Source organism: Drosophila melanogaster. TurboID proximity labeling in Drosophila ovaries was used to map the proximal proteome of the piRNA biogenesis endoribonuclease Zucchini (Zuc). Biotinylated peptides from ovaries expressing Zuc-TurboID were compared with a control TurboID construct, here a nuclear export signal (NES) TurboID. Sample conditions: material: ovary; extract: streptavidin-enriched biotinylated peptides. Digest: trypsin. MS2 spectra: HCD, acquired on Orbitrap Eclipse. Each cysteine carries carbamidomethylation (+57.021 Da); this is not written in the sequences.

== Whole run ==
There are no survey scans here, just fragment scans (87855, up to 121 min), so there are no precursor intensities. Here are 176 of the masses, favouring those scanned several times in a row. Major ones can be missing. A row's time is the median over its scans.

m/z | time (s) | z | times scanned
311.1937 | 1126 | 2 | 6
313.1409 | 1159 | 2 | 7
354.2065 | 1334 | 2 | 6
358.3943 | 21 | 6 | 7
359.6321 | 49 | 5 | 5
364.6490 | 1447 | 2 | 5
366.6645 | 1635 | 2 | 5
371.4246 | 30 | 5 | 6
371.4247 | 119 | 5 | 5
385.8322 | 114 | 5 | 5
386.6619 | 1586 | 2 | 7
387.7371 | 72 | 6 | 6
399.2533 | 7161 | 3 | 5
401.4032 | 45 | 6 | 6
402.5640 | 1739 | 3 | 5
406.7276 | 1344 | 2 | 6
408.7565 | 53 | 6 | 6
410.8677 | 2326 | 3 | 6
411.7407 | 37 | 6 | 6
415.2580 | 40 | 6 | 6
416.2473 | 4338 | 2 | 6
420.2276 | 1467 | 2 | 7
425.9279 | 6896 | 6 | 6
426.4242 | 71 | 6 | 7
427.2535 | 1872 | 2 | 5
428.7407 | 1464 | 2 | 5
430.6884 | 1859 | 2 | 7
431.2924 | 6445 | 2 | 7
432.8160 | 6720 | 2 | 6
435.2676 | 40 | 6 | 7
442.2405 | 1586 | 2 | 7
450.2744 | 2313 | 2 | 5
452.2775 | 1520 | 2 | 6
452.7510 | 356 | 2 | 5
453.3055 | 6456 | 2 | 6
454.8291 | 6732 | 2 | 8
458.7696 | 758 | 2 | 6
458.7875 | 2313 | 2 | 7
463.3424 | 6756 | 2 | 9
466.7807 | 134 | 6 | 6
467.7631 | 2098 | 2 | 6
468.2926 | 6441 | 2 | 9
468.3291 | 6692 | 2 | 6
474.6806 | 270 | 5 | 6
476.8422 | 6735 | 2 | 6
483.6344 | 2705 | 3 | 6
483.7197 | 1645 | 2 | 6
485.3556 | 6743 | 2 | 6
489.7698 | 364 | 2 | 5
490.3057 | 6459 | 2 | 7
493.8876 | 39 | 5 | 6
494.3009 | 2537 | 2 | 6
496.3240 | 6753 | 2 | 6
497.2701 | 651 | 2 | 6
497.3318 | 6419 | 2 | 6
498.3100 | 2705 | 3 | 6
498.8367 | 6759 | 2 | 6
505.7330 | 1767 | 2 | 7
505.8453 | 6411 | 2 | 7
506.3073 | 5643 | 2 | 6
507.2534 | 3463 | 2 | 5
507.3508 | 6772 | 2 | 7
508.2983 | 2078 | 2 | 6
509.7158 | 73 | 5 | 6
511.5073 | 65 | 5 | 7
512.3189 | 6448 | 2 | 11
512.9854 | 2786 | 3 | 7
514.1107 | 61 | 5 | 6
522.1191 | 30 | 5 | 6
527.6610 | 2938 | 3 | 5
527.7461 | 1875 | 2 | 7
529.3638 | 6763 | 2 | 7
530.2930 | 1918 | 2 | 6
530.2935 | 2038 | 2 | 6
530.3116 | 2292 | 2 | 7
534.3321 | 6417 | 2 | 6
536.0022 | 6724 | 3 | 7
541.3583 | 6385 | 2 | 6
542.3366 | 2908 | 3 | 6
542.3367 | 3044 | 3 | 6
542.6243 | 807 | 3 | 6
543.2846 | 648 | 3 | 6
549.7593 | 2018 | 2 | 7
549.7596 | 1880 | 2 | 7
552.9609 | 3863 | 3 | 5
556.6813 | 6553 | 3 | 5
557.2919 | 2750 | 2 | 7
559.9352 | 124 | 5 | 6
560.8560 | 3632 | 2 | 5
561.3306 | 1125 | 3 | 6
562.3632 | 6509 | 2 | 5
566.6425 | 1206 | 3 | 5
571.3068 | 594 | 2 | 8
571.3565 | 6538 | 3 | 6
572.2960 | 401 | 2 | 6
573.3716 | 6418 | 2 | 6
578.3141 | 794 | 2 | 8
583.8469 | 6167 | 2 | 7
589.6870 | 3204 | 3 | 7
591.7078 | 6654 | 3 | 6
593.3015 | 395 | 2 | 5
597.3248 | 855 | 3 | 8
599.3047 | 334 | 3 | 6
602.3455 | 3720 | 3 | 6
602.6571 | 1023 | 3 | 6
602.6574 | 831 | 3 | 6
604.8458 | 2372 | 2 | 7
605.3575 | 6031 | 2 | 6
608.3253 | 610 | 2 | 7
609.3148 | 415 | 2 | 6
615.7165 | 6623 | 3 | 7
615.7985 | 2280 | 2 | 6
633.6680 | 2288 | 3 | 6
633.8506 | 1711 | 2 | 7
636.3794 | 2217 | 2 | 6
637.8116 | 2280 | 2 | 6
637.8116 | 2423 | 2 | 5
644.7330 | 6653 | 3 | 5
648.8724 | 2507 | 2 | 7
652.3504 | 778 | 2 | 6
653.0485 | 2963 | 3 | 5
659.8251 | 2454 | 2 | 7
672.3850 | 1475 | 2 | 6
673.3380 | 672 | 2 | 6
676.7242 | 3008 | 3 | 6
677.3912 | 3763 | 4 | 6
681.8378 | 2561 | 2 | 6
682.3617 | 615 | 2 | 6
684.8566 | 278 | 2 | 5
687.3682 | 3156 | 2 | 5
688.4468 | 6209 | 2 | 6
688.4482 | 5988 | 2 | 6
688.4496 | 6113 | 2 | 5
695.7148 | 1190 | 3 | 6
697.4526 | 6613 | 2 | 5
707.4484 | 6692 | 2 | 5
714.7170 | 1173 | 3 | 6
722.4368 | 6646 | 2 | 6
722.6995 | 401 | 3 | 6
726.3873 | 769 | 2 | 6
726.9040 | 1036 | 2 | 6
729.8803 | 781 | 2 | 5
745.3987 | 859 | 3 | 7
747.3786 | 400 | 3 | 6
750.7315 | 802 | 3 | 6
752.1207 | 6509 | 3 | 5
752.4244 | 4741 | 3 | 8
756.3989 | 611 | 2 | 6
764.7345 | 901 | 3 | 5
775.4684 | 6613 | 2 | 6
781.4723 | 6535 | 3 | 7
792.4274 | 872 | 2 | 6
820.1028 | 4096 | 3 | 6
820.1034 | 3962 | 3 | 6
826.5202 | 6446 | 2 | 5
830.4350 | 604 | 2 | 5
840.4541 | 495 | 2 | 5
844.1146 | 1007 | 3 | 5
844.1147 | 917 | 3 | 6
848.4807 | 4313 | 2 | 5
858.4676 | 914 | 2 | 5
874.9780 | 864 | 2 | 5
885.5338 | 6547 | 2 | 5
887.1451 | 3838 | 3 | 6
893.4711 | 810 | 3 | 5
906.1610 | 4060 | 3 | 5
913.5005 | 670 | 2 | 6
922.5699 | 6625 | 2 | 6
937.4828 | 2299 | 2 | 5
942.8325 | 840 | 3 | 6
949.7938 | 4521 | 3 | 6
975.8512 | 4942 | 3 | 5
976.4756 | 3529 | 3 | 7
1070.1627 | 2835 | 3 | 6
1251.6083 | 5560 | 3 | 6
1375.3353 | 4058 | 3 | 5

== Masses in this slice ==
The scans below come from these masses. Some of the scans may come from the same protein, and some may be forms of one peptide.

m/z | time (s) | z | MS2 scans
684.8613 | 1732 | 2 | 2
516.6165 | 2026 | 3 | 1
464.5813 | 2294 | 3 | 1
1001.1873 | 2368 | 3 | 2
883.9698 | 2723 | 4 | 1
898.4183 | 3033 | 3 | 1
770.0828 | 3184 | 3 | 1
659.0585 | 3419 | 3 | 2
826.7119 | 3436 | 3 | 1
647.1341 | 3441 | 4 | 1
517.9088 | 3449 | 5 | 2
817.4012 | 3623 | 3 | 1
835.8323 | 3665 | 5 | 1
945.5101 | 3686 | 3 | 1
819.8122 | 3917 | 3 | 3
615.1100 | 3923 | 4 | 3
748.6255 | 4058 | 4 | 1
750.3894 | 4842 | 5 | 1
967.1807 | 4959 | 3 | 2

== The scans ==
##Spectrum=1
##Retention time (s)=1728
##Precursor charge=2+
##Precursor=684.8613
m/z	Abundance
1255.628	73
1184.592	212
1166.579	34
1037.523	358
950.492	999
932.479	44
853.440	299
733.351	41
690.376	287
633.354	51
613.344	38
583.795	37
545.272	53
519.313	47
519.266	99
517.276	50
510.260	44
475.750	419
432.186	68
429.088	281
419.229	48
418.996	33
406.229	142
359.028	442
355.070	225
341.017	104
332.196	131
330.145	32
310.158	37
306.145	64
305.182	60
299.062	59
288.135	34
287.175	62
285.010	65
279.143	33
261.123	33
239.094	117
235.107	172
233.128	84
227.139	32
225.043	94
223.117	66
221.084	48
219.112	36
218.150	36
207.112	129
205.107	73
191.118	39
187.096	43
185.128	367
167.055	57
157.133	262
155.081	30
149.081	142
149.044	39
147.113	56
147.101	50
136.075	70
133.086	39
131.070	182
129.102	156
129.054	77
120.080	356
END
Possible identities:
  IAFSPYGNITSAK - 0.99
Source protein: Polyadenylate-binding protein (pAbp, P21187)
Assigned peaks: 120.080 is imm(F), 129.102 is y(1)-H2O, 136.075 is imm(Y), 147.113 is y(1), 157.133 is a(2), 185.128 is b(2), 191.118 is internal AF-CO, 207.112 is internal FS-CO, 218.150 is y(2), 219.112 is internal AF, 233.128 is internal PY-CO, 235.107 is internal FS, 261.123 is internal PY, 288.135 is internal AFS-H2O, 305.182 is y(3), 306.145 is internal AFS, 332.196 is b(3), 406.229 is y(4), 419.229 is b(4), 432.186 is internal PYGN, 475.750 is y(9)++, 510.260 is y(10)-H2O++, 519.266 is y(10)++, 519.313 is y(5), 545.272 is internal PYGNI, 583.795 is y(11)-H2O++, 633.354 is y(6), 690.376 is y(7), 853.440 is y(8), 932.479 is y(9)-H2O, 950.492 is y(9), 1037.523 is y(10), 1166.579 is y(11)-H2O, 1184.592 is y(11), 1255.628 is y(12)

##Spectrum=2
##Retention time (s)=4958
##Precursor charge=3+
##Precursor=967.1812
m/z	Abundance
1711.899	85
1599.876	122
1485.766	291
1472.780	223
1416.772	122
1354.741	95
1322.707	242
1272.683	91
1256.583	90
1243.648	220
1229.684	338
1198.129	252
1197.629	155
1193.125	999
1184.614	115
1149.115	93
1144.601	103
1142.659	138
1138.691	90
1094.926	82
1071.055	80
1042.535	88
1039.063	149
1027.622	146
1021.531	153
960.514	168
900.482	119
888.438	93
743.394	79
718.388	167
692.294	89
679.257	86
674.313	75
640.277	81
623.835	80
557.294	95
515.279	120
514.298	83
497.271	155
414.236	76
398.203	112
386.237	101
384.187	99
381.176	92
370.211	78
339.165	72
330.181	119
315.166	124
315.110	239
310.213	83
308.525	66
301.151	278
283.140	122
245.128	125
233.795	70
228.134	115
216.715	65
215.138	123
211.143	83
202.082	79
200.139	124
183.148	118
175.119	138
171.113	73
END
Possible identities:
  VSNLTPFVSNELLYKSFEIFGPIER - 0.99
Source protein: Protein no-on-transient A (nonA, Q04047)
Assigned peaks: 175.119 is y(1), 183.148 is internal PI-CO, 200.139 is internal NL-CO, 202.082 is internal SN, 211.143 is internal PI, 215.138 is internal LT, 228.134 is internal NL, 245.128 is internal PF, 283.140 is b(3)-H2O, 301.151 is b(3), 315.166 is internal SNL, 386.237 is a(4), 414.236 is b(4), 497.271 is b(5)-H2O, 514.298 is y(4), 515.279 is b(5), 674.313 is internal PFVSNE, 718.388 is y(6), 743.394 is y(12)++, 960.514 is y(8), 1021.531 is y(17)++, 1144.601 is y(19)++, 1184.614 is b(21)-H2O++, 1193.125 is y(20)++, 1243.648 is y(21)++, 1322.707 is y(11), 1485.766 is y(12)

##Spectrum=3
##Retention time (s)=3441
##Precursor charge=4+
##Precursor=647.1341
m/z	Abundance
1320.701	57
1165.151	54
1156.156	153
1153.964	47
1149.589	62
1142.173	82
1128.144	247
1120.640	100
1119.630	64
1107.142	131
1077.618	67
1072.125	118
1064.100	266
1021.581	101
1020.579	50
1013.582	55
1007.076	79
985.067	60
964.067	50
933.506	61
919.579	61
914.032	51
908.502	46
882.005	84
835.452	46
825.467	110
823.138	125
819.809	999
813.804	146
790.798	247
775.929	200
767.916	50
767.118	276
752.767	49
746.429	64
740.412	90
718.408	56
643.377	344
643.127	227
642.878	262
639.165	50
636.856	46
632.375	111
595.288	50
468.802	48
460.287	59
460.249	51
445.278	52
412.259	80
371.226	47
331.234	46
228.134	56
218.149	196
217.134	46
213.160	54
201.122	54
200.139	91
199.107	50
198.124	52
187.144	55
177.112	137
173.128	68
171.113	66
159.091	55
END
Possible identities:
  KSAPARIVIVASELYRLSSVNLAK - 0.99
Source protein: LD11952p (CG7675-RB, D0IQ98)
Assigned peaks: 171.113 is internal VA, 198.124 is b(2)-H2O, 199.107 is b(2)-NH3, 200.139 is y(2)-H2O, 201.122 is y(2)-NH3, 213.160 is internal IV, 218.149 is y(2), 228.134 is b(5)++, 331.234 is y(3), 371.226 is internal IVAS, 412.259 is b(8)++, 445.278 is y(4), 460.287 is b(9)-NH3++, 468.802 is b(9)++, 632.375 is y(11)++, 642.878 is precursor-NH3++++, 643.127 is precursor-NH3++++ isotope, 643.377 is precursor-NH3++++ 2nd isotope, 718.408 is y(7), 740.412 is y(13)++, 767.118 is y(21)+++, 775.929 is y(14)++, 790.798 is y(22)+++, 813.804 is b(23)+++, 819.809 is y(23)+++, 825.467 is y(15)++, 882.005 is y(16)++, 919.579 is b(9)-NH3, 1021.581 is b(19)++, 1119.630 is b(21)-NH3++, 1128.144 is b(21)++

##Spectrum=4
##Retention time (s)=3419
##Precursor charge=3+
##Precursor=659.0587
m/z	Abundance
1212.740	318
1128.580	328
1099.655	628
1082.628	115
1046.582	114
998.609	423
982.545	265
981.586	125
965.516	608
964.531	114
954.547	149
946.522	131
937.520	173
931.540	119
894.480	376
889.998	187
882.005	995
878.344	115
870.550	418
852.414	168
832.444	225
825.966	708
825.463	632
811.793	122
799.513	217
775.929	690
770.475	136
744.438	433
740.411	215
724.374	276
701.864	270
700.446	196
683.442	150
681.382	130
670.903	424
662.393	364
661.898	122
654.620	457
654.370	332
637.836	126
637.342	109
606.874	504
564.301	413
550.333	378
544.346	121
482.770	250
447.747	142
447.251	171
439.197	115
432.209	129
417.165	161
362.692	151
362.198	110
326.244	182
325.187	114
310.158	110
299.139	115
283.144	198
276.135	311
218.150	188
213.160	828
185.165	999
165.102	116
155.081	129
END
Relative to scan 3, the neutral mass is about 610.35 Da lighter. Recurring here: that scan's y(2), y(13)++, y(14)++, y(15)++ and y(16)++.
Possible identities:
  IVIVASELYRLSSVNLAK - 0.90
Source protein: LD11952p (CG7675-RB, D0IQ98)
Assigned peaks: 185.165 is a(2), 213.160 is b(2), 218.150 is y(2), 326.244 is b(3), 544.346 is y(5), 740.411 is y(13)++, 775.929 is y(14)++, 825.463 is y(15)++, 825.966 is y(15)++ isotope, 882.005 is y(16)++, 931.540 is y(17)++
Likely interfering peptide: QAGLRQSLGAYFQLTQAVRLGNLK [z=4] - 654.370 is b(6), 700.446 is y(6), 799.513 is y(7), 870.550 is y(8), 982.545 is b(10), 998.609 is y(9), 1099.655 is y(10), 1212.740 is y(11)

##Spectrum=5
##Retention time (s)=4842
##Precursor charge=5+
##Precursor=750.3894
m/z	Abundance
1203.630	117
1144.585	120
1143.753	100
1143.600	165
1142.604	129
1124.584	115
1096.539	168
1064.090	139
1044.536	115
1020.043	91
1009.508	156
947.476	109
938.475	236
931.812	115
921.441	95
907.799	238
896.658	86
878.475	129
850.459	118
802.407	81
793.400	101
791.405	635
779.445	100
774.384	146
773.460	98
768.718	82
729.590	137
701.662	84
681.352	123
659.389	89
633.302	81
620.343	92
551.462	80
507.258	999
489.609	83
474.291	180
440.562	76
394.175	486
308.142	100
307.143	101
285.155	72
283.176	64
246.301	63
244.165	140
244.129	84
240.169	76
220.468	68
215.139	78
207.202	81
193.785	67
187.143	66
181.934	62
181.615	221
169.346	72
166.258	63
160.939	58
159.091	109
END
Possible identities:
  SGVGNVFIKNLDRAIDNKAIYDTFSAFGNILSCK - 0.90
Source protein: Polyadenylate-binding protein (pAbp, P21187)
Assigned peaks: 244.129 is b(3), 285.155 is internal GNI, 307.143 is y(2), 394.175 is y(3), 507.258 is y(4), 620.343 is y(5), 774.384 is y(7)-NH3, 791.405 is y(7), 850.459 is b(16)++, 921.441 is y(8)-NH3, 938.475 is y(8), 1009.508 is y(9), 1096.539 is y(10)

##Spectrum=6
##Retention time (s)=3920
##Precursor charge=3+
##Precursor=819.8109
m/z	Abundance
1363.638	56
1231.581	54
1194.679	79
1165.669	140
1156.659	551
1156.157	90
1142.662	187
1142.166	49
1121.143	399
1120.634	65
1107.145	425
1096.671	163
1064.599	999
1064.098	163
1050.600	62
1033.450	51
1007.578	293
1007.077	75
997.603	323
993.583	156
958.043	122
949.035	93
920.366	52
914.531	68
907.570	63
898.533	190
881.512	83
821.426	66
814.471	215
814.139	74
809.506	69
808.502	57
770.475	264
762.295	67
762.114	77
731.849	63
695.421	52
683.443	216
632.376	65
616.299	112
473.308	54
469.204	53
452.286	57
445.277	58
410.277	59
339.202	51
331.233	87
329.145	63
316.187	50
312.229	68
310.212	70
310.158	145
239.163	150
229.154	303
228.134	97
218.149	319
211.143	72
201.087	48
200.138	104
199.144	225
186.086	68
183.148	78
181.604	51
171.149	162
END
Against scan 3, the neutral mass is about 128.10 Da lighter. Shared peaks include scan 3's y(2), y(3), y(4) and y(11)++. Moved by the same mass, divided by the ion's charge: that scan's b(21)++ to 1064.098 (b(20)++ here).
Possible identities:
  SAPARIVIVASELYRLSSVNLAK - 0.90
Source protein: LD11952p (CG7675-RB, D0IQ98)
Assigned peaks: 200.138 is y(2)-H2O, 218.149 is y(2), 228.134 is a(3), 331.233 is y(3), 445.277 is y(4), 632.376 is y(11)++, 695.421 is b(7), 808.502 is b(8), 814.139 is precursor-NH3+++, 814.471 is y(8)-NH3, 907.570 is b(9), 949.035 is b(18)-NH3++, 1007.077 is b(19)++, 1064.098 is b(20)++, 1120.634 is b(21)++, 1156.157 is b(22)++, 1194.679 is b(12)

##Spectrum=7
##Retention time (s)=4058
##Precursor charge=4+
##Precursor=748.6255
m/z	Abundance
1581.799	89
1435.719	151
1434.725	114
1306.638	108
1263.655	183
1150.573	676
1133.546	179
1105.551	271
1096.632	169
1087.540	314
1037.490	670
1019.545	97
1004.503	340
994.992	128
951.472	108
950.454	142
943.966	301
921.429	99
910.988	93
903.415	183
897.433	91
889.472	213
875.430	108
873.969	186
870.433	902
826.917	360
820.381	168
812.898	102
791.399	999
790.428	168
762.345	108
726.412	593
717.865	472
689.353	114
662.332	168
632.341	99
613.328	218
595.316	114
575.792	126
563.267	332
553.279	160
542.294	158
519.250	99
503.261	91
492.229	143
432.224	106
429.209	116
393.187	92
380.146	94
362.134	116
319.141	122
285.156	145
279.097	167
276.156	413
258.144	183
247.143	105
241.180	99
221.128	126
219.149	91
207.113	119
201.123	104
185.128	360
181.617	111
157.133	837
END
Possible identities:
  AIDNKAIYDTFSAFGNILSCKVATDEK - 0.99
Source protein: Polyadenylate-binding protein (pAbp, P21187)
Assigned peaks: 157.133 is a(2), 185.128 is b(2), 201.123 is internal LS, 258.144 is y(2)-H2O, 276.156 is y(2), 279.097 is internal YD, 285.156 is internal GNI, 319.141 is internal FGN, 362.134 is internal YDT-H2O, 380.146 is internal YDT, 429.209 is internal DNKA, 432.224 is internal FGNI, 492.229 is y(4), 519.250 is y(9)++, 542.294 is b(5), 553.279 is b(10)++, 563.267 is y(5), 575.792 is y(10)++, 595.316 is b(6)-H2O, 613.328 is b(6), 662.332 is y(6), 689.353 is y(12)++, 717.865 is y(13)++, 726.412 is b(7), 790.428 is y(7), 791.399 is y(14)++, 826.917 is y(15)++, 870.433 is y(16)++, 889.472 is b(8), 943.966 is y(17)++, 950.454 is y(8), 1004.503 is b(9), 1037.490 is y(9), 1087.540 is b(10)-H2O, 1105.551 is b(10), 1133.546 is y(20)++, 1150.573 is y(10), 1263.655 is y(11), 1434.725 is y(13), 1435.719 is y(13) isotope, 1581.799 is y(14)

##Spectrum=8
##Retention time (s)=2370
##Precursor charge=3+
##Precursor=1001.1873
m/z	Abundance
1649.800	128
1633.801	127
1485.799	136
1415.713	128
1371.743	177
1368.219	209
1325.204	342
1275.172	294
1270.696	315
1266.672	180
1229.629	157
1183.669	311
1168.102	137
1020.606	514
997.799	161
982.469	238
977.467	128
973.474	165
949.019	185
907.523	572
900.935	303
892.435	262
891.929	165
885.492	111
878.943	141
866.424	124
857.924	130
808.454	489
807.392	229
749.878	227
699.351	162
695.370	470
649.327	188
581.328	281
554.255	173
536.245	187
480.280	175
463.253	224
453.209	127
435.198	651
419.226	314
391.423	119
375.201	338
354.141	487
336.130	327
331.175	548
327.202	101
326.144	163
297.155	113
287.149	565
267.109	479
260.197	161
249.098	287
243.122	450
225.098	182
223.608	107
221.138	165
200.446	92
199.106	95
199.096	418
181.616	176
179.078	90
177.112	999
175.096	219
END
Possible identities:
  (+42.01)-SHSVTITRTTTSTTNTSYIVLNTGYLK - 0.99
Source protein: LD04844p (Dmel\CG1572, Q9VYX8)
Assigned peaks: 225.098 is internal HS, 249.098 is b(2)-H2O, 260.197 is y(2), 267.109 is b(2), 326.144 is a(3), 327.202 is internal VLN, 336.130 is b(3)-H2O, 354.141 is b(3), 435.198 is b(4)-H2O, 453.209 is b(4), 463.253 is y(4)-NH3, 480.280 is y(4), 536.245 is b(5)-H2O, 554.255 is b(5), 581.328 is y(5), 649.327 is b(6)-H2O, 695.370 is y(6), 699.351 is b(13)-H2O++, 749.878 is b(14)-H2O++, 807.392 is b(15)-NH3++, 808.454 is y(7), 857.924 is b(16)-NH3++, 866.424 is b(16)++, 900.935 is b(17)-H2O++, 907.523 is y(8), 982.469 is b(18)-H2O++, 1020.606 is y(9), 1168.102 is y(21)++, 1183.669 is y(10), 1266.672 is y(23)-NH3++, 1270.696 is y(11), 1275.172 is y(23)++, 1368.219 is y(25)++, 1371.743 is y(12), 1415.713 is b(13), 1485.799 is y(13)

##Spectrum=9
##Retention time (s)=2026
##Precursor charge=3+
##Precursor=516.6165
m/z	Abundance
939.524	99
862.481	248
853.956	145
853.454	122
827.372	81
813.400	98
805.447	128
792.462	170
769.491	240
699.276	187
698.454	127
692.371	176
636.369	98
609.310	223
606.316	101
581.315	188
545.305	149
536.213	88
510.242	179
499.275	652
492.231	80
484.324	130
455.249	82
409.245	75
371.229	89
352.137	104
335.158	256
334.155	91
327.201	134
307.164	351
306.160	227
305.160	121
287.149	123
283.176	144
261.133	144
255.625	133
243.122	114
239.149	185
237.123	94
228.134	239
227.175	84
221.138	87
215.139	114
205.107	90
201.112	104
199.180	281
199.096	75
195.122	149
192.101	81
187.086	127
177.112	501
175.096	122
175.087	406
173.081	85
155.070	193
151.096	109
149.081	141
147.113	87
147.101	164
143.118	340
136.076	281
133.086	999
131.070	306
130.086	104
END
Possible identities:
  RHESVFGVNLYVK - 0.99
Source protein: Polyadenylate-binding protein (pAbp, P21187)
Assigned peaks: 130.086 is y(1)-NH3, 136.076 is imm(Y), 147.113 is y(1), 255.625 is b(4)++, 305.160 is b(5)++, 409.245 is y(3), 492.231 is b(4)-H2O, 510.242 is b(4), 581.315 is a(5), 609.310 is b(5), 636.369 is y(5), 792.462 is y(7), 813.400 is b(7), 939.524 is y(8)

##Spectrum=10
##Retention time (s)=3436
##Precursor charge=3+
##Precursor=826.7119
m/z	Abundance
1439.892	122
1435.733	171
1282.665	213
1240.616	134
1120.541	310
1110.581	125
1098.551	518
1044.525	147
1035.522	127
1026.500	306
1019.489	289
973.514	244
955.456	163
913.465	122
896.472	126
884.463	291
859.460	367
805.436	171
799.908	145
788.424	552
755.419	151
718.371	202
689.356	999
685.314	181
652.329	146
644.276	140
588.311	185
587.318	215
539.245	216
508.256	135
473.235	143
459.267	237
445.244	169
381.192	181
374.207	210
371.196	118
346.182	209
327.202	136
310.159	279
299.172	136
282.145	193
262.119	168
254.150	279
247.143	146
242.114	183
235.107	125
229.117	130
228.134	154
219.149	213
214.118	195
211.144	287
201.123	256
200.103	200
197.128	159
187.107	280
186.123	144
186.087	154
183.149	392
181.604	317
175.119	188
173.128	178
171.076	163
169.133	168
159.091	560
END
Possible identities:
  GFGFVCFNAASEATCAVTELNGR - 0.99
Source protein: Polyadenylate-binding protein (pAbp, P21187)
Assigned peaks: 175.119 is y(1), 262.119 is b(3), 346.182 is y(3), 459.267 is y(4), 508.256 is b(5), 588.311 is y(5), 689.356 is y(6), 788.424 is y(7), 859.460 is y(8), 1019.489 is y(9), 1120.541 is y(10)

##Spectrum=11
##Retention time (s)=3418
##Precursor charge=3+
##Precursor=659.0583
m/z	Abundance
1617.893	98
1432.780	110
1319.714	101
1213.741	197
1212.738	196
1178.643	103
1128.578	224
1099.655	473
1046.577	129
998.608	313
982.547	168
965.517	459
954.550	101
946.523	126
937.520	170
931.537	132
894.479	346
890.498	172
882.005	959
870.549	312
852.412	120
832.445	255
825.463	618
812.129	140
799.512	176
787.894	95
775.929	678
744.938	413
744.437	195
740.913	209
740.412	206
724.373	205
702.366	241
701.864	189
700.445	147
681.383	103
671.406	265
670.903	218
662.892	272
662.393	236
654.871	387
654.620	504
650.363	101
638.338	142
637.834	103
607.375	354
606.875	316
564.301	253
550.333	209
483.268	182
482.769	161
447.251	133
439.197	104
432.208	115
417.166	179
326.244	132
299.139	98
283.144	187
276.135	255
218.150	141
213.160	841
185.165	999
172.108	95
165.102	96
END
Same precursor as scan 4 and at about the same time. Recurring here: that scan's b(2), b(3), y(2), y(13)++, y(14)++, y(15)++, y(16)++ and y(17)++.
Possible identities:
  IVIVASELYRLSSVNLAK - 0.90
Source protein: LD11952p (CG7675-RB, D0IQ98)
Assigned peaks: 185.165 is a(2), 213.160 is b(2), 218.150 is y(2), 326.244 is b(3), 740.412 is y(13)++, 740.913 is y(13)++ isotope, 775.929 is y(14)++, 825.463 is y(15)++, 882.005 is y(16)++, 931.537 is y(17)++
Likely interfering peptide: QAGLRQSLGAYFQLTQAVRLGNLK [z=4] - 700.445 is y(6), 799.512 is y(7), 870.549 is y(8), 982.547 is b(10), 998.608 is y(9), 1099.655 is y(10), 1212.738 is y(11)

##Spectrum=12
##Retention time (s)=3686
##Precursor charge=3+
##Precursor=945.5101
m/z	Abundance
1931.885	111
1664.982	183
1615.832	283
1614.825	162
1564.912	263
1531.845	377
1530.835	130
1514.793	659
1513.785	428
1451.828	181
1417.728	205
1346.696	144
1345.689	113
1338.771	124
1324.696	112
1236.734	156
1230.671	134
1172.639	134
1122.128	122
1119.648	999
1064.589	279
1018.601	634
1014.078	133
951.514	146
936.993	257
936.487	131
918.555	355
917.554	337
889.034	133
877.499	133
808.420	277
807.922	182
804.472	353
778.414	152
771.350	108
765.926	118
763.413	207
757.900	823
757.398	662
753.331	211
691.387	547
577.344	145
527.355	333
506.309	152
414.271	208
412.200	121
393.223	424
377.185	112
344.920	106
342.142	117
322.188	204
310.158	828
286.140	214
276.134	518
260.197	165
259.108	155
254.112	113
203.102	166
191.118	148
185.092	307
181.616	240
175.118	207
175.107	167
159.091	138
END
Possible identities:
  TTTSTTNTSYIVLNTGYLKTFPGILK - 0.90
Source protein: LD04844p (Dmel\CG1572, Q9VYX8)
Assigned peaks: 175.107 is a(2), 185.092 is b(2)-H2O, 203.102 is b(2), 260.197 is y(2), 286.140 is b(3)-H2O, 527.355 is y(5), 889.034 is y(16)++, 1014.078 is y(18)++, 1236.734 is y(11), 1451.828 is y(13), 1564.912 is y(14)

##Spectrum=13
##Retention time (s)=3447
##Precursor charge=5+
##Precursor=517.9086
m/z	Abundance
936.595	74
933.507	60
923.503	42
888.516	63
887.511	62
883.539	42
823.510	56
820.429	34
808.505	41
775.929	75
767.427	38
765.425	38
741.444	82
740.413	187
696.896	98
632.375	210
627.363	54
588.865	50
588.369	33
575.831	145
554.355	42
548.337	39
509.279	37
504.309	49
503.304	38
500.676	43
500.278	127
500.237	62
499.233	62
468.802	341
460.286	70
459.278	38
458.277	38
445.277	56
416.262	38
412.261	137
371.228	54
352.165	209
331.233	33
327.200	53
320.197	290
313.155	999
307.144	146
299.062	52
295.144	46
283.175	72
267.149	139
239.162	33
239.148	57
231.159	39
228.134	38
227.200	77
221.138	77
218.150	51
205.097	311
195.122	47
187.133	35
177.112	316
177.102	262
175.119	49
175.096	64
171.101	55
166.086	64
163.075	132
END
The same neutral mass as scan 3, in a different charge state and at about the same time. The peaks in common include that scan's b(8)++, b(9)++, y(2), y(3), y(4), y(11)++, y(13)++ and y(14)++.
Possible identities:
  KSAPARIVIVASELYRLSSVNLAK - 0.90
Source protein: LD11952p (CG7675-RB, D0IQ98)
Assigned peaks: 218.150 is y(2), 228.134 is b(5)++, 327.200 is internal VNL, 331.233 is y(3), 371.228 is internal IVAS, 412.261 is b(8)++, 445.277 is y(4), 460.286 is b(9)-NH3++, 468.802 is b(9)++, 575.831 is y(10)++, 588.369 is b(12)-H2O++, 632.375 is y(11)++, 696.896 is y(12)++, 740.413 is y(13)++, 775.929 is y(14)++, 823.510 is b(8), 936.595 is b(9)

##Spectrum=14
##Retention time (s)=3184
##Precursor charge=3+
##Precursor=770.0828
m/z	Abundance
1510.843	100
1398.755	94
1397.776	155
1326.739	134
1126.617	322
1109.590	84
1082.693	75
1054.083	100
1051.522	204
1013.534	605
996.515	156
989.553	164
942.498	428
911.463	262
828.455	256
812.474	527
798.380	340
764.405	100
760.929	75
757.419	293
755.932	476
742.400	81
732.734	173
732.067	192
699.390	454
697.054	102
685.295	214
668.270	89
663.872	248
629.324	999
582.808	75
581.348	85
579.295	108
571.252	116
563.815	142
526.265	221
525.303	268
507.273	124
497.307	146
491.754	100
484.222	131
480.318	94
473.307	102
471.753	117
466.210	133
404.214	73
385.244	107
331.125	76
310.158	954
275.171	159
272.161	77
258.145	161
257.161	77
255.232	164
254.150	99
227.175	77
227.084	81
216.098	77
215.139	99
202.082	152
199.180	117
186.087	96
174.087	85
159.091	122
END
Possible identities:
  NSEK(+226.08)LIASLLANAKPQEQK - 0.90
Source protein: Polyadenylate-binding protein (pAbp, P21187)
Assigned peaks: 174.087 is a(2), 186.087 is internal AN, 199.180 is internal LI-CO, 202.082 is b(2), 227.175 is internal LI, 254.150 is internal IAS-H2O, 257.161 is y(2)-H2O, 258.145 is y(2)-NH3, 272.161 is internal IAS, 275.171 is y(2), 331.125 is b(3), 385.244 is internal LIAS, 404.214 is y(3), 466.210 is internal EK(+226.08)-H2O, 471.753 is y(8)++, 484.222 is internal EK(+226.08), 491.754 is b(7)++, 507.273 is y(9)++, 526.265 is b(8)-H2O++, 563.815 is y(10)++, 571.252 is internal SEK(+226.08), 581.348 is internal K(+226.08)LI, 582.808 is b(9)-H2O++, 629.324 is y(5), 663.872 is y(12)++, 668.270 is b(4)-NH3, 685.295 is b(4), 699.390 is y(13)++, 732.067 is y(18)+++, 755.932 is y(14)++, 757.419 is y(6), 764.405 is precursor-NH3+++, 798.380 is b(5), 812.474 is y(15)++, 828.455 is y(7), 911.463 is b(6), 942.498 is y(8), 989.553 is y(16)++, 996.515 is y(9)-NH3, 1013.534 is y(9), 1051.522 is b(8)-H2O, 1054.083 is y(17)++, 1109.590 is y(10)-NH3, 1126.617 is y(10), 1326.739 is y(12), 1397.776 is y(13), 1510.843 is y(14)

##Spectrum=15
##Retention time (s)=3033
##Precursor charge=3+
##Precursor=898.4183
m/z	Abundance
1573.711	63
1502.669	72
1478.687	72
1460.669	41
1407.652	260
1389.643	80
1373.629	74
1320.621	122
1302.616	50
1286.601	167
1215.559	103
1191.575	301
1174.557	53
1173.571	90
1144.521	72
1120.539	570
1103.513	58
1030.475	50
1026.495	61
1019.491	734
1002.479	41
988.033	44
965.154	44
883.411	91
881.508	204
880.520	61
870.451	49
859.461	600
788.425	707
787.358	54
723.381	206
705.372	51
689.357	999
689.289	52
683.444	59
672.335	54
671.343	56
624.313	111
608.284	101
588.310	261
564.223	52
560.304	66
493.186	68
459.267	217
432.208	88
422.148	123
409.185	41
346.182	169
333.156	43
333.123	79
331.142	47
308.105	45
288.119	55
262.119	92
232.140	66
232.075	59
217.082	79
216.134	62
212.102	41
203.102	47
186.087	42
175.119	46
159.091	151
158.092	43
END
Against scan 10, this peptide measures about 215.12 Da heavier. Recurring here: that scan's y(3), y(4), y(5), y(6), y(7), y(8), y(9) and y(10). Shifted by that mass: scan 10's b(5) to 723.381 (b(7) here).
Possible identities:
  SKGFGFVCFNAASEATCAVTELNGR - 0.99
Source protein: Polyadenylate-binding protein (pAbp, P21187)
Assigned peaks: 158.092 is y(1)-NH3, 175.119 is y(1), 186.087 is internal NA, 216.134 is b(2), 217.082 is internal SE, 232.075 is internal CA, 232.140 is y(2), 262.119 is internal FN, 288.119 is internal ASE, 308.105 is internal CF, 331.142 is internal CAV, 333.123 is internal ATC, 333.156 is internal FNA, 346.182 is y(3), 409.185 is internal GFGF, 422.148 is internal CFN, 459.267 is y(4), 493.186 is internal CFNA, 588.310 is y(5), 608.284 is b(11)++, 624.313 is b(6), 671.343 is y(6)-H2O, 672.335 is y(6)-NH3, 689.357 is y(6), 705.372 is b(7)-H2O, 723.381 is b(7), 787.358 is b(15)++, 788.425 is y(7), 859.461 is y(8), 883.411 is b(8), 1002.479 is a(9), 1019.491 is y(9), 1030.475 is b(9), 1103.513 is y(10)-NH3, 1120.539 is y(10), 1144.521 is b(10), 1173.571 is y(11)-H2O, 1191.575 is y(11), 1215.559 is b(11), 1286.601 is b(12), 1302.616 is y(12)-H2O, 1320.621 is y(12), 1373.629 is b(13), 1389.643 is y(13)-H2O, 1407.652 is y(13), 1460.669 is y(14)-H2O, 1478.687 is y(14), 1502.669 is b(14), 1573.711 is b(15)

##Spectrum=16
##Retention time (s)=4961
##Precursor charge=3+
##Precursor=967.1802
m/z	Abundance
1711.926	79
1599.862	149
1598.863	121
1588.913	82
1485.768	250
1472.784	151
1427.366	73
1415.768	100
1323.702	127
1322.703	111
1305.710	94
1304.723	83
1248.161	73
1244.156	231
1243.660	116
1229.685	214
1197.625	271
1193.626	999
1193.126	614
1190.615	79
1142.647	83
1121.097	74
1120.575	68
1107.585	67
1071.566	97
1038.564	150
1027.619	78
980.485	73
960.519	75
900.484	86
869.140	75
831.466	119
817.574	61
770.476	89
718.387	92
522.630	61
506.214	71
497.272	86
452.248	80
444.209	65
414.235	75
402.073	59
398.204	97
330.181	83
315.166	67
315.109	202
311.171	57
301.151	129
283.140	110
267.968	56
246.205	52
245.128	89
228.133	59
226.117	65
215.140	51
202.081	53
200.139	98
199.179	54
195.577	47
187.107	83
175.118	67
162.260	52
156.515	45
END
Same precursor as scan 2 and at about the same time. Shared peaks include that scan's b(4), y(1), y(6), y(8), y(11), y(12), y(20)++ and y(21)++.
Possible identities:
  VSNLTPFVSNELLYKSFEIFGPIER - 0.99
Source protein: Protein no-on-transient A (nonA, Q04047)
Assigned peaks: 175.118 is y(1), 187.107 is b(2), 200.139 is internal NL-CO, 202.081 is internal SN, 215.140 is internal LT, 228.133 is internal NL, 245.128 is internal PF, 283.140 is b(3)-H2O, 301.151 is b(3), 315.166 is internal SNL, 414.235 is b(4), 444.209 is internal SNEL, 497.272 is b(5)-H2O, 718.387 is y(6), 831.466 is y(7), 960.519 is y(8), 1107.585 is y(9), 1193.126 is y(20)++, 1193.626 is b(21)++, 1243.660 is y(21)++, 1244.156 is y(21)++ isotope, 1304.723 is y(11)-H2O, 1322.703 is y(11), 1323.702 is y(11) isotope, 1485.768 is y(12), 1598.863 is y(13), 1599.862 is y(13) isotope, 1711.926 is y(14)
Likely interfering peptide: FSILGWSDGGITALIVAGR [z=2] - 1027.619 is y(11), 1142.647 is y(12), 1229.685 is y(13), 1415.768 is y(14), 1472.784 is y(15)

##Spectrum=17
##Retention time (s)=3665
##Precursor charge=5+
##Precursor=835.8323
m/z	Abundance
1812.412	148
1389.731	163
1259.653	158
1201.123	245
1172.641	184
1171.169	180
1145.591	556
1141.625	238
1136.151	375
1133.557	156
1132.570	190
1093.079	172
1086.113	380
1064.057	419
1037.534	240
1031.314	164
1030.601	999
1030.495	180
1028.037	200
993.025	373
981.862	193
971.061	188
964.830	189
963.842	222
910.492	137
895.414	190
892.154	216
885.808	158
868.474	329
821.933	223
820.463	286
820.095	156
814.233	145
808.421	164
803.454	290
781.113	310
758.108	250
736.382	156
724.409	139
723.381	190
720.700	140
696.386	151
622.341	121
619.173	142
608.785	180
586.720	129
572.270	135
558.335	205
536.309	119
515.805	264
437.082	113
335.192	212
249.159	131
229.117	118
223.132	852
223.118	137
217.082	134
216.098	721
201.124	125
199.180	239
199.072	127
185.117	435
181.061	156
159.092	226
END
Possible identities:
  SKGFGFVCFNAASEATCAVTELNGRVVGSKPLYVALAQR - 0.60
  none of these - 0.40
Source protein: Polyadenylate-binding protein (pAbp, P21187), if the peptide is right
Assigned peaks: 515.805 is y(9)++, 558.335 is y(5), 723.381 is b(7), 724.409 is y(20)+++, 781.113 is y(22)+++, 820.463 is y(7), 963.842 is y(27)+++, 971.061 is y(18)++, 1030.601 is y(9), 1086.113 is y(20)++, 1171.169 is y(22)++

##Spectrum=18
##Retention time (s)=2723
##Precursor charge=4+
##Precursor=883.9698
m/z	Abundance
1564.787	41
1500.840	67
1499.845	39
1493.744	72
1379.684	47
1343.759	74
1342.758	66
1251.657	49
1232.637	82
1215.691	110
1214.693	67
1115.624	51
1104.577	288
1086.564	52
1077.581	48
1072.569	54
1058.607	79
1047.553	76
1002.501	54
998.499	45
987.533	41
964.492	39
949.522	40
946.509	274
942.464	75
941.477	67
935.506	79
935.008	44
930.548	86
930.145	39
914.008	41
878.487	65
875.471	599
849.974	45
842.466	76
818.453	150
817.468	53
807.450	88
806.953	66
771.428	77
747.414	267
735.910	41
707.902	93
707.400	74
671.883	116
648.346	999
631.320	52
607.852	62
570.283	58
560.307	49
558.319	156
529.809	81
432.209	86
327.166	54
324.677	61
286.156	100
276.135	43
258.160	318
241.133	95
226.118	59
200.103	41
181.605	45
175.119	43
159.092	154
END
Possible identities:
  WVPQVRPPAAIQGVQAGAAAAGGFQGTAGAVPTQFR - 0.99
Source protein: Polyadenylate-binding protein (pAbp, P21187)
Assigned peaks: 159.092 is imm(W), 175.119 is y(1), 200.103 is internal QA, 226.118 is internal PQ, 258.160 is a(2), 276.135 is internal FQ, 286.156 is b(2), 324.677 is y(5)++, 327.166 is internal PTQ, 631.320 is y(5)-NH3, 648.346 is y(5), 747.414 is y(6), 818.453 is y(7), 849.974 is b(16)++, 875.471 is y(8), 878.487 is b(17)++, 914.008 is b(18)++, 946.509 is y(9), 949.522 is b(19)++, 1047.553 is y(10), 1077.581 is b(23)++, 1086.564 is y(11)-H2O, 1104.577 is y(11), 1215.691 is b(11), 1232.637 is y(12), 1343.759 is b(12), 1493.744 is y(15), 1499.845 is b(14), 1500.840 is b(14) isotope, 1564.787 is y(16)

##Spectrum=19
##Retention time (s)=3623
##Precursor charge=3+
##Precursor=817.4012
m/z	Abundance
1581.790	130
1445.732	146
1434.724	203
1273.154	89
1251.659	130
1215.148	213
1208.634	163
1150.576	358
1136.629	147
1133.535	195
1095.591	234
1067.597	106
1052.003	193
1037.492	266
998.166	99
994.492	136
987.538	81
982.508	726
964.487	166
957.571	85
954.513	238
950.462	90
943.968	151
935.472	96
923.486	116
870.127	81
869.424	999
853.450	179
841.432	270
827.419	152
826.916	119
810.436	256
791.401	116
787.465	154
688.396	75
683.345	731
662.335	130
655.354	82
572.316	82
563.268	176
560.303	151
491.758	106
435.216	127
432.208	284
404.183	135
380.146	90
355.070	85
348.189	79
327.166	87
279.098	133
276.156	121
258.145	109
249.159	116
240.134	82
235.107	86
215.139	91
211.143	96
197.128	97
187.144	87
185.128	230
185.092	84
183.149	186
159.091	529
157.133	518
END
Relative to scan 7, this peptide measures about 541.29 Da lighter. The peaks in common include scan 7's y(9), y(10), y(13), y(14), y(14)++, y(15)++, y(17)++ and y(20)++. Shifted by that mass: that scan's b(8) to 348.189 (b(3) here).
Possible identities:
  AIYDTFSAFGNILSCKVATDEK - 0.99
Source protein: Polyadenylate-binding protein (pAbp, P21187)
Assigned peaks: 157.133 is a(2), 185.128 is b(2), 258.145 is y(2)-H2O, 276.156 is y(2), 348.189 is b(3), 380.146 is internal YDT, 563.268 is y(5), 662.335 is y(6), 791.401 is y(14)++, 826.916 is y(15)++, 827.419 is y(15)++ isotope, 943.968 is y(17)++, 950.462 is y(8), 994.492 is y(18)++, 1037.492 is y(9), 1052.003 is y(19)++, 1133.535 is y(20)++, 1150.576 is y(10), 1434.724 is y(13), 1581.790 is y(14)

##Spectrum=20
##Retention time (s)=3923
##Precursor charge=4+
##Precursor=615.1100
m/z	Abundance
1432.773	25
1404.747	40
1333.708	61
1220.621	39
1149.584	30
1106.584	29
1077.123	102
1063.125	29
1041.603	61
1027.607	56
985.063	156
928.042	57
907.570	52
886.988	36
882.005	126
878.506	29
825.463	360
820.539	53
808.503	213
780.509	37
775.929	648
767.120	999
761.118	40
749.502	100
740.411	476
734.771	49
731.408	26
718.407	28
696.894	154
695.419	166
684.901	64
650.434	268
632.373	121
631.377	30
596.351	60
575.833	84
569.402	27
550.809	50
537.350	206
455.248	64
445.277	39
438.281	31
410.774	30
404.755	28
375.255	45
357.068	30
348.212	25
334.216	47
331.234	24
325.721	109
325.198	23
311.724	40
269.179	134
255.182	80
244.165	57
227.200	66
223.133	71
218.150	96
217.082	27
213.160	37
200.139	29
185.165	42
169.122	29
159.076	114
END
Same neutral mass as scan 6, at another charge and at about the same time. The peaks in common include that scan's b(7), b(8), b(9), y(2), y(3), y(4) and y(11)++.
Possible identities:
  SAPARIVIVASELYRLSSVNLAK - 0.99
Source protein: LD11952p (CG7675-RB, D0IQ98)
Assigned peaks: 159.076 is b(2), 185.165 is internal IV-CO, 200.139 is y(2)-H2O, 213.160 is internal IV, 217.082 is internal SE, 218.150 is y(2), 325.198 is internal PAR, 331.234 is y(3), 348.212 is b(7)++, 404.755 is b(8)++, 438.281 is internal PARI, 445.277 is y(4), 537.350 is internal PARIV, 575.833 is y(10)++, 596.351 is b(6), 631.377 is y(6), 632.373 is y(11)++, 650.434 is internal PARIVI, 695.419 is b(7), 696.894 is y(12)++, 718.407 is y(7), 731.408 is y(13)-H2O++, 734.771 is y(20)+++, 740.411 is y(13)++, 767.120 is y(21)+++, 775.929 is y(14)++, 780.509 is a(8), 808.503 is b(8), 825.463 is y(15)++, 882.005 is y(16)++, 907.570 is b(9)

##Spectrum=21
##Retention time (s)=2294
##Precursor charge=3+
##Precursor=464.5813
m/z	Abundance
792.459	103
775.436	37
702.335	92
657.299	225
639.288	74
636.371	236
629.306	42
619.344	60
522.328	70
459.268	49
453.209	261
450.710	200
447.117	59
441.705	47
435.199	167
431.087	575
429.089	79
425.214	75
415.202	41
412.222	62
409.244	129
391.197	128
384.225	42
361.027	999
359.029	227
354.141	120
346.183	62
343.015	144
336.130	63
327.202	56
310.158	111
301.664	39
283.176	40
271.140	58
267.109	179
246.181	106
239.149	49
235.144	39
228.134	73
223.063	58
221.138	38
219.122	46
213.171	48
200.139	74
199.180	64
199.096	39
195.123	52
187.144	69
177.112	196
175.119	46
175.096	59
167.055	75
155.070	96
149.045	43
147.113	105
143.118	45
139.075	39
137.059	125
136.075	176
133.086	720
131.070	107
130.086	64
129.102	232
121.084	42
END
Against scan 9, the neutral mass is about 156.11 Da lighter. Recurring here: that scan's y(1), y(3), y(5) and y(7). Moved by the same mass: that scan's b(4) to 354.141 (b(3) here), b(5) to 453.209 (b(4) here), b(7) to 657.299 (b(6) here).
Possible identities:
  HESVFGVNLYVK - 0.99
Source protein: Polyadenylate-binding protein (pAbp, P21187)
Assigned peaks: 129.102 is y(1)-H2O, 130.086 is y(1)-NH3, 136.075 is imm(Y), 147.113 is y(1), 246.181 is y(2), 267.109 is b(2), 271.140 is internal GVN, 327.202 is internal VNL, 336.130 is b(3)-H2O, 354.141 is b(3), 384.225 is internal GVNL, 391.197 is internal NLY, 409.244 is y(3), 425.214 is a(4), 435.199 is b(4)-H2O, 453.209 is b(4), 522.328 is y(4), 619.344 is y(5)-NH3, 629.306 is a(6), 636.371 is y(5), 639.288 is b(6)-H2O, 657.299 is b(6), 775.436 is y(7)-NH3, 792.459 is y(7)

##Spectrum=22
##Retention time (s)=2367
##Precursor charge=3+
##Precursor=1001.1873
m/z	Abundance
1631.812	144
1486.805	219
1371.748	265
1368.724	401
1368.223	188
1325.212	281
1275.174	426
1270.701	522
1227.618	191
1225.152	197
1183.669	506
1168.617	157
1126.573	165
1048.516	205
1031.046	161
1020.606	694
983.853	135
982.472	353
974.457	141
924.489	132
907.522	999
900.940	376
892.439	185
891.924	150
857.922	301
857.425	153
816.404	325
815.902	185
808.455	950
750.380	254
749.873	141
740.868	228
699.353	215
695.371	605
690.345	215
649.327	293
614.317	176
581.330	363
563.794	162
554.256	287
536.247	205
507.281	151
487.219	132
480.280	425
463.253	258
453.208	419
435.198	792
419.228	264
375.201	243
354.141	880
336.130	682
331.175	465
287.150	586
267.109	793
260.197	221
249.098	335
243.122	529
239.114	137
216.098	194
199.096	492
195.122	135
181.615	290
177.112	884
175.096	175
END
Same precursor as scan 8 and at about the same time. Shared peaks include scan 8's y(7), y(8), y(9), y(10), y(11), y(12), y(23)++ and y(25)++.
Possible identities:
  (+42.01)-SHSVTITRTTTSTTNTSYIVLNTGYLK - 0.99
Source protein: LD04844p (Dmel\CG1572, Q9VYX8)
Assigned peaks: 216.098 is internal TN, 239.114 is a(2), 249.098 is b(2)-H2O, 260.197 is y(2), 267.109 is b(2), 336.130 is b(3)-H2O, 354.141 is b(3), 435.198 is b(4)-H2O, 453.208 is b(4), 463.253 is y(4)-NH3, 480.280 is y(4), 536.247 is b(5)-H2O, 554.256 is b(5), 563.794 is b(10)++, 581.330 is y(5), 614.317 is b(11)++, 649.327 is b(6)-H2O, 695.371 is y(6), 699.353 is b(13)-H2O++, 749.873 is b(14)-H2O++, 750.380 is b(7)-H2O, 808.455 is y(7), 815.902 is b(15)++, 816.404 is b(15)++ isotope, 857.425 is b(16)-H2O++, 857.922 is b(16)-NH3++, 900.940 is b(17)-H2O++, 907.522 is y(8), 924.489 is b(8), 982.472 is b(18)-H2O++, 1020.606 is y(9), 1126.573 is b(10), 1183.669 is y(10), 1270.701 is y(11), 1275.174 is y(23)++, 1368.223 is y(25)++, 1368.724 is y(25)++ isotope, 1371.748 is y(12)

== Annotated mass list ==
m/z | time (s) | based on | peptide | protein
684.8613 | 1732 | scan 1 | IAFSPYGNITSAK | pAbp
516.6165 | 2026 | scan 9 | RHESVFGVNLYVK | pAbp
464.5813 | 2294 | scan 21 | HESVFGVNLYVK | pAbp
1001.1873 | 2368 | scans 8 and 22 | (+42.01)-SHSVTITRTTTSTTNTSYIVLNTGYLK | LD04844p (Q9VYX8)
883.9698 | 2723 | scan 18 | WVPQVRPPAAIQGVQAGAAAAGGFQGTAGAVPTQFR | pAbp
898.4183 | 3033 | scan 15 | SKGFGFVCFNAASEATCAVTELNGR | pAbp
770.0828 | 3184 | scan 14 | NSEK(+226.08)LIASLLANAKPQEQK | pAbp
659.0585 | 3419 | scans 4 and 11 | IVIVASELYRLSSVNLAK | LD11952p (D0IQ98)
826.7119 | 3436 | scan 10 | GFGFVCFNAASEATCAVTELNGR | pAbp
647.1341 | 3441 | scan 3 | KSAPARIVIVASELYRLSSVNLAK | LD11952p (D0IQ98)
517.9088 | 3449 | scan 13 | KSAPARIVIVASELYRLSSVNLAK | LD11952p (D0IQ98)
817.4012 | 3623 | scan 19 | AIYDTFSAFGNILSCKVATDEK | pAbp
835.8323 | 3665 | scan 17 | SKGFGFVCFNAASEATCAVTELNGRVVGSKPLYVALAQR (uncertain) | pAbp, if the peptide is right
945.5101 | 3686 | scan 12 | TTTSTTNTSYIVLNTGYLKTFPGILK | LD04844p (Q9VYX8)
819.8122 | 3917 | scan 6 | SAPARIVIVASELYRLSSVNLAK | LD11952p (D0IQ98)
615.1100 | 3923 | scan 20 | SAPARIVIVASELYRLSSVNLAK | LD11952p (D0IQ98)
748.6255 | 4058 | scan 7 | AIDNKAIYDTFSAFGNILSCKVATDEK | pAbp
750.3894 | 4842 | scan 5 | SGVGNVFIKNLDRAIDNKAIYDTFSAFGNILSCK | pAbp
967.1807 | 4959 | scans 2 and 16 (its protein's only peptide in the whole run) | VSNLTPFVSNELLYKSFEIFGPIER | nonA (rests on one peptide)

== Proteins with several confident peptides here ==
- Scans 1, 5, 7, 9, 10, 14, 15, 18, 19 and 21: 10 peptides of Polyadenylate-binding protein (pAbp, P21187). These scans cover residues 87-126, 280-292, 305-317, 326-350, 426-461 and 551-569 of its 634 residues. Scan 17 may belong here too.
- Scans 3, 4, 6, 11, 13 and 20: 3 peptides of LD11952p (CG7675-RB, D0IQ98). These scans cover residues 212-235 of its 370 residues.
- Scans 8, 12 and 22: 2 peptides of LD04844p (Dmel\CG1572, Q9VYX8). These scans cover residues 2-35 of its 160 residues.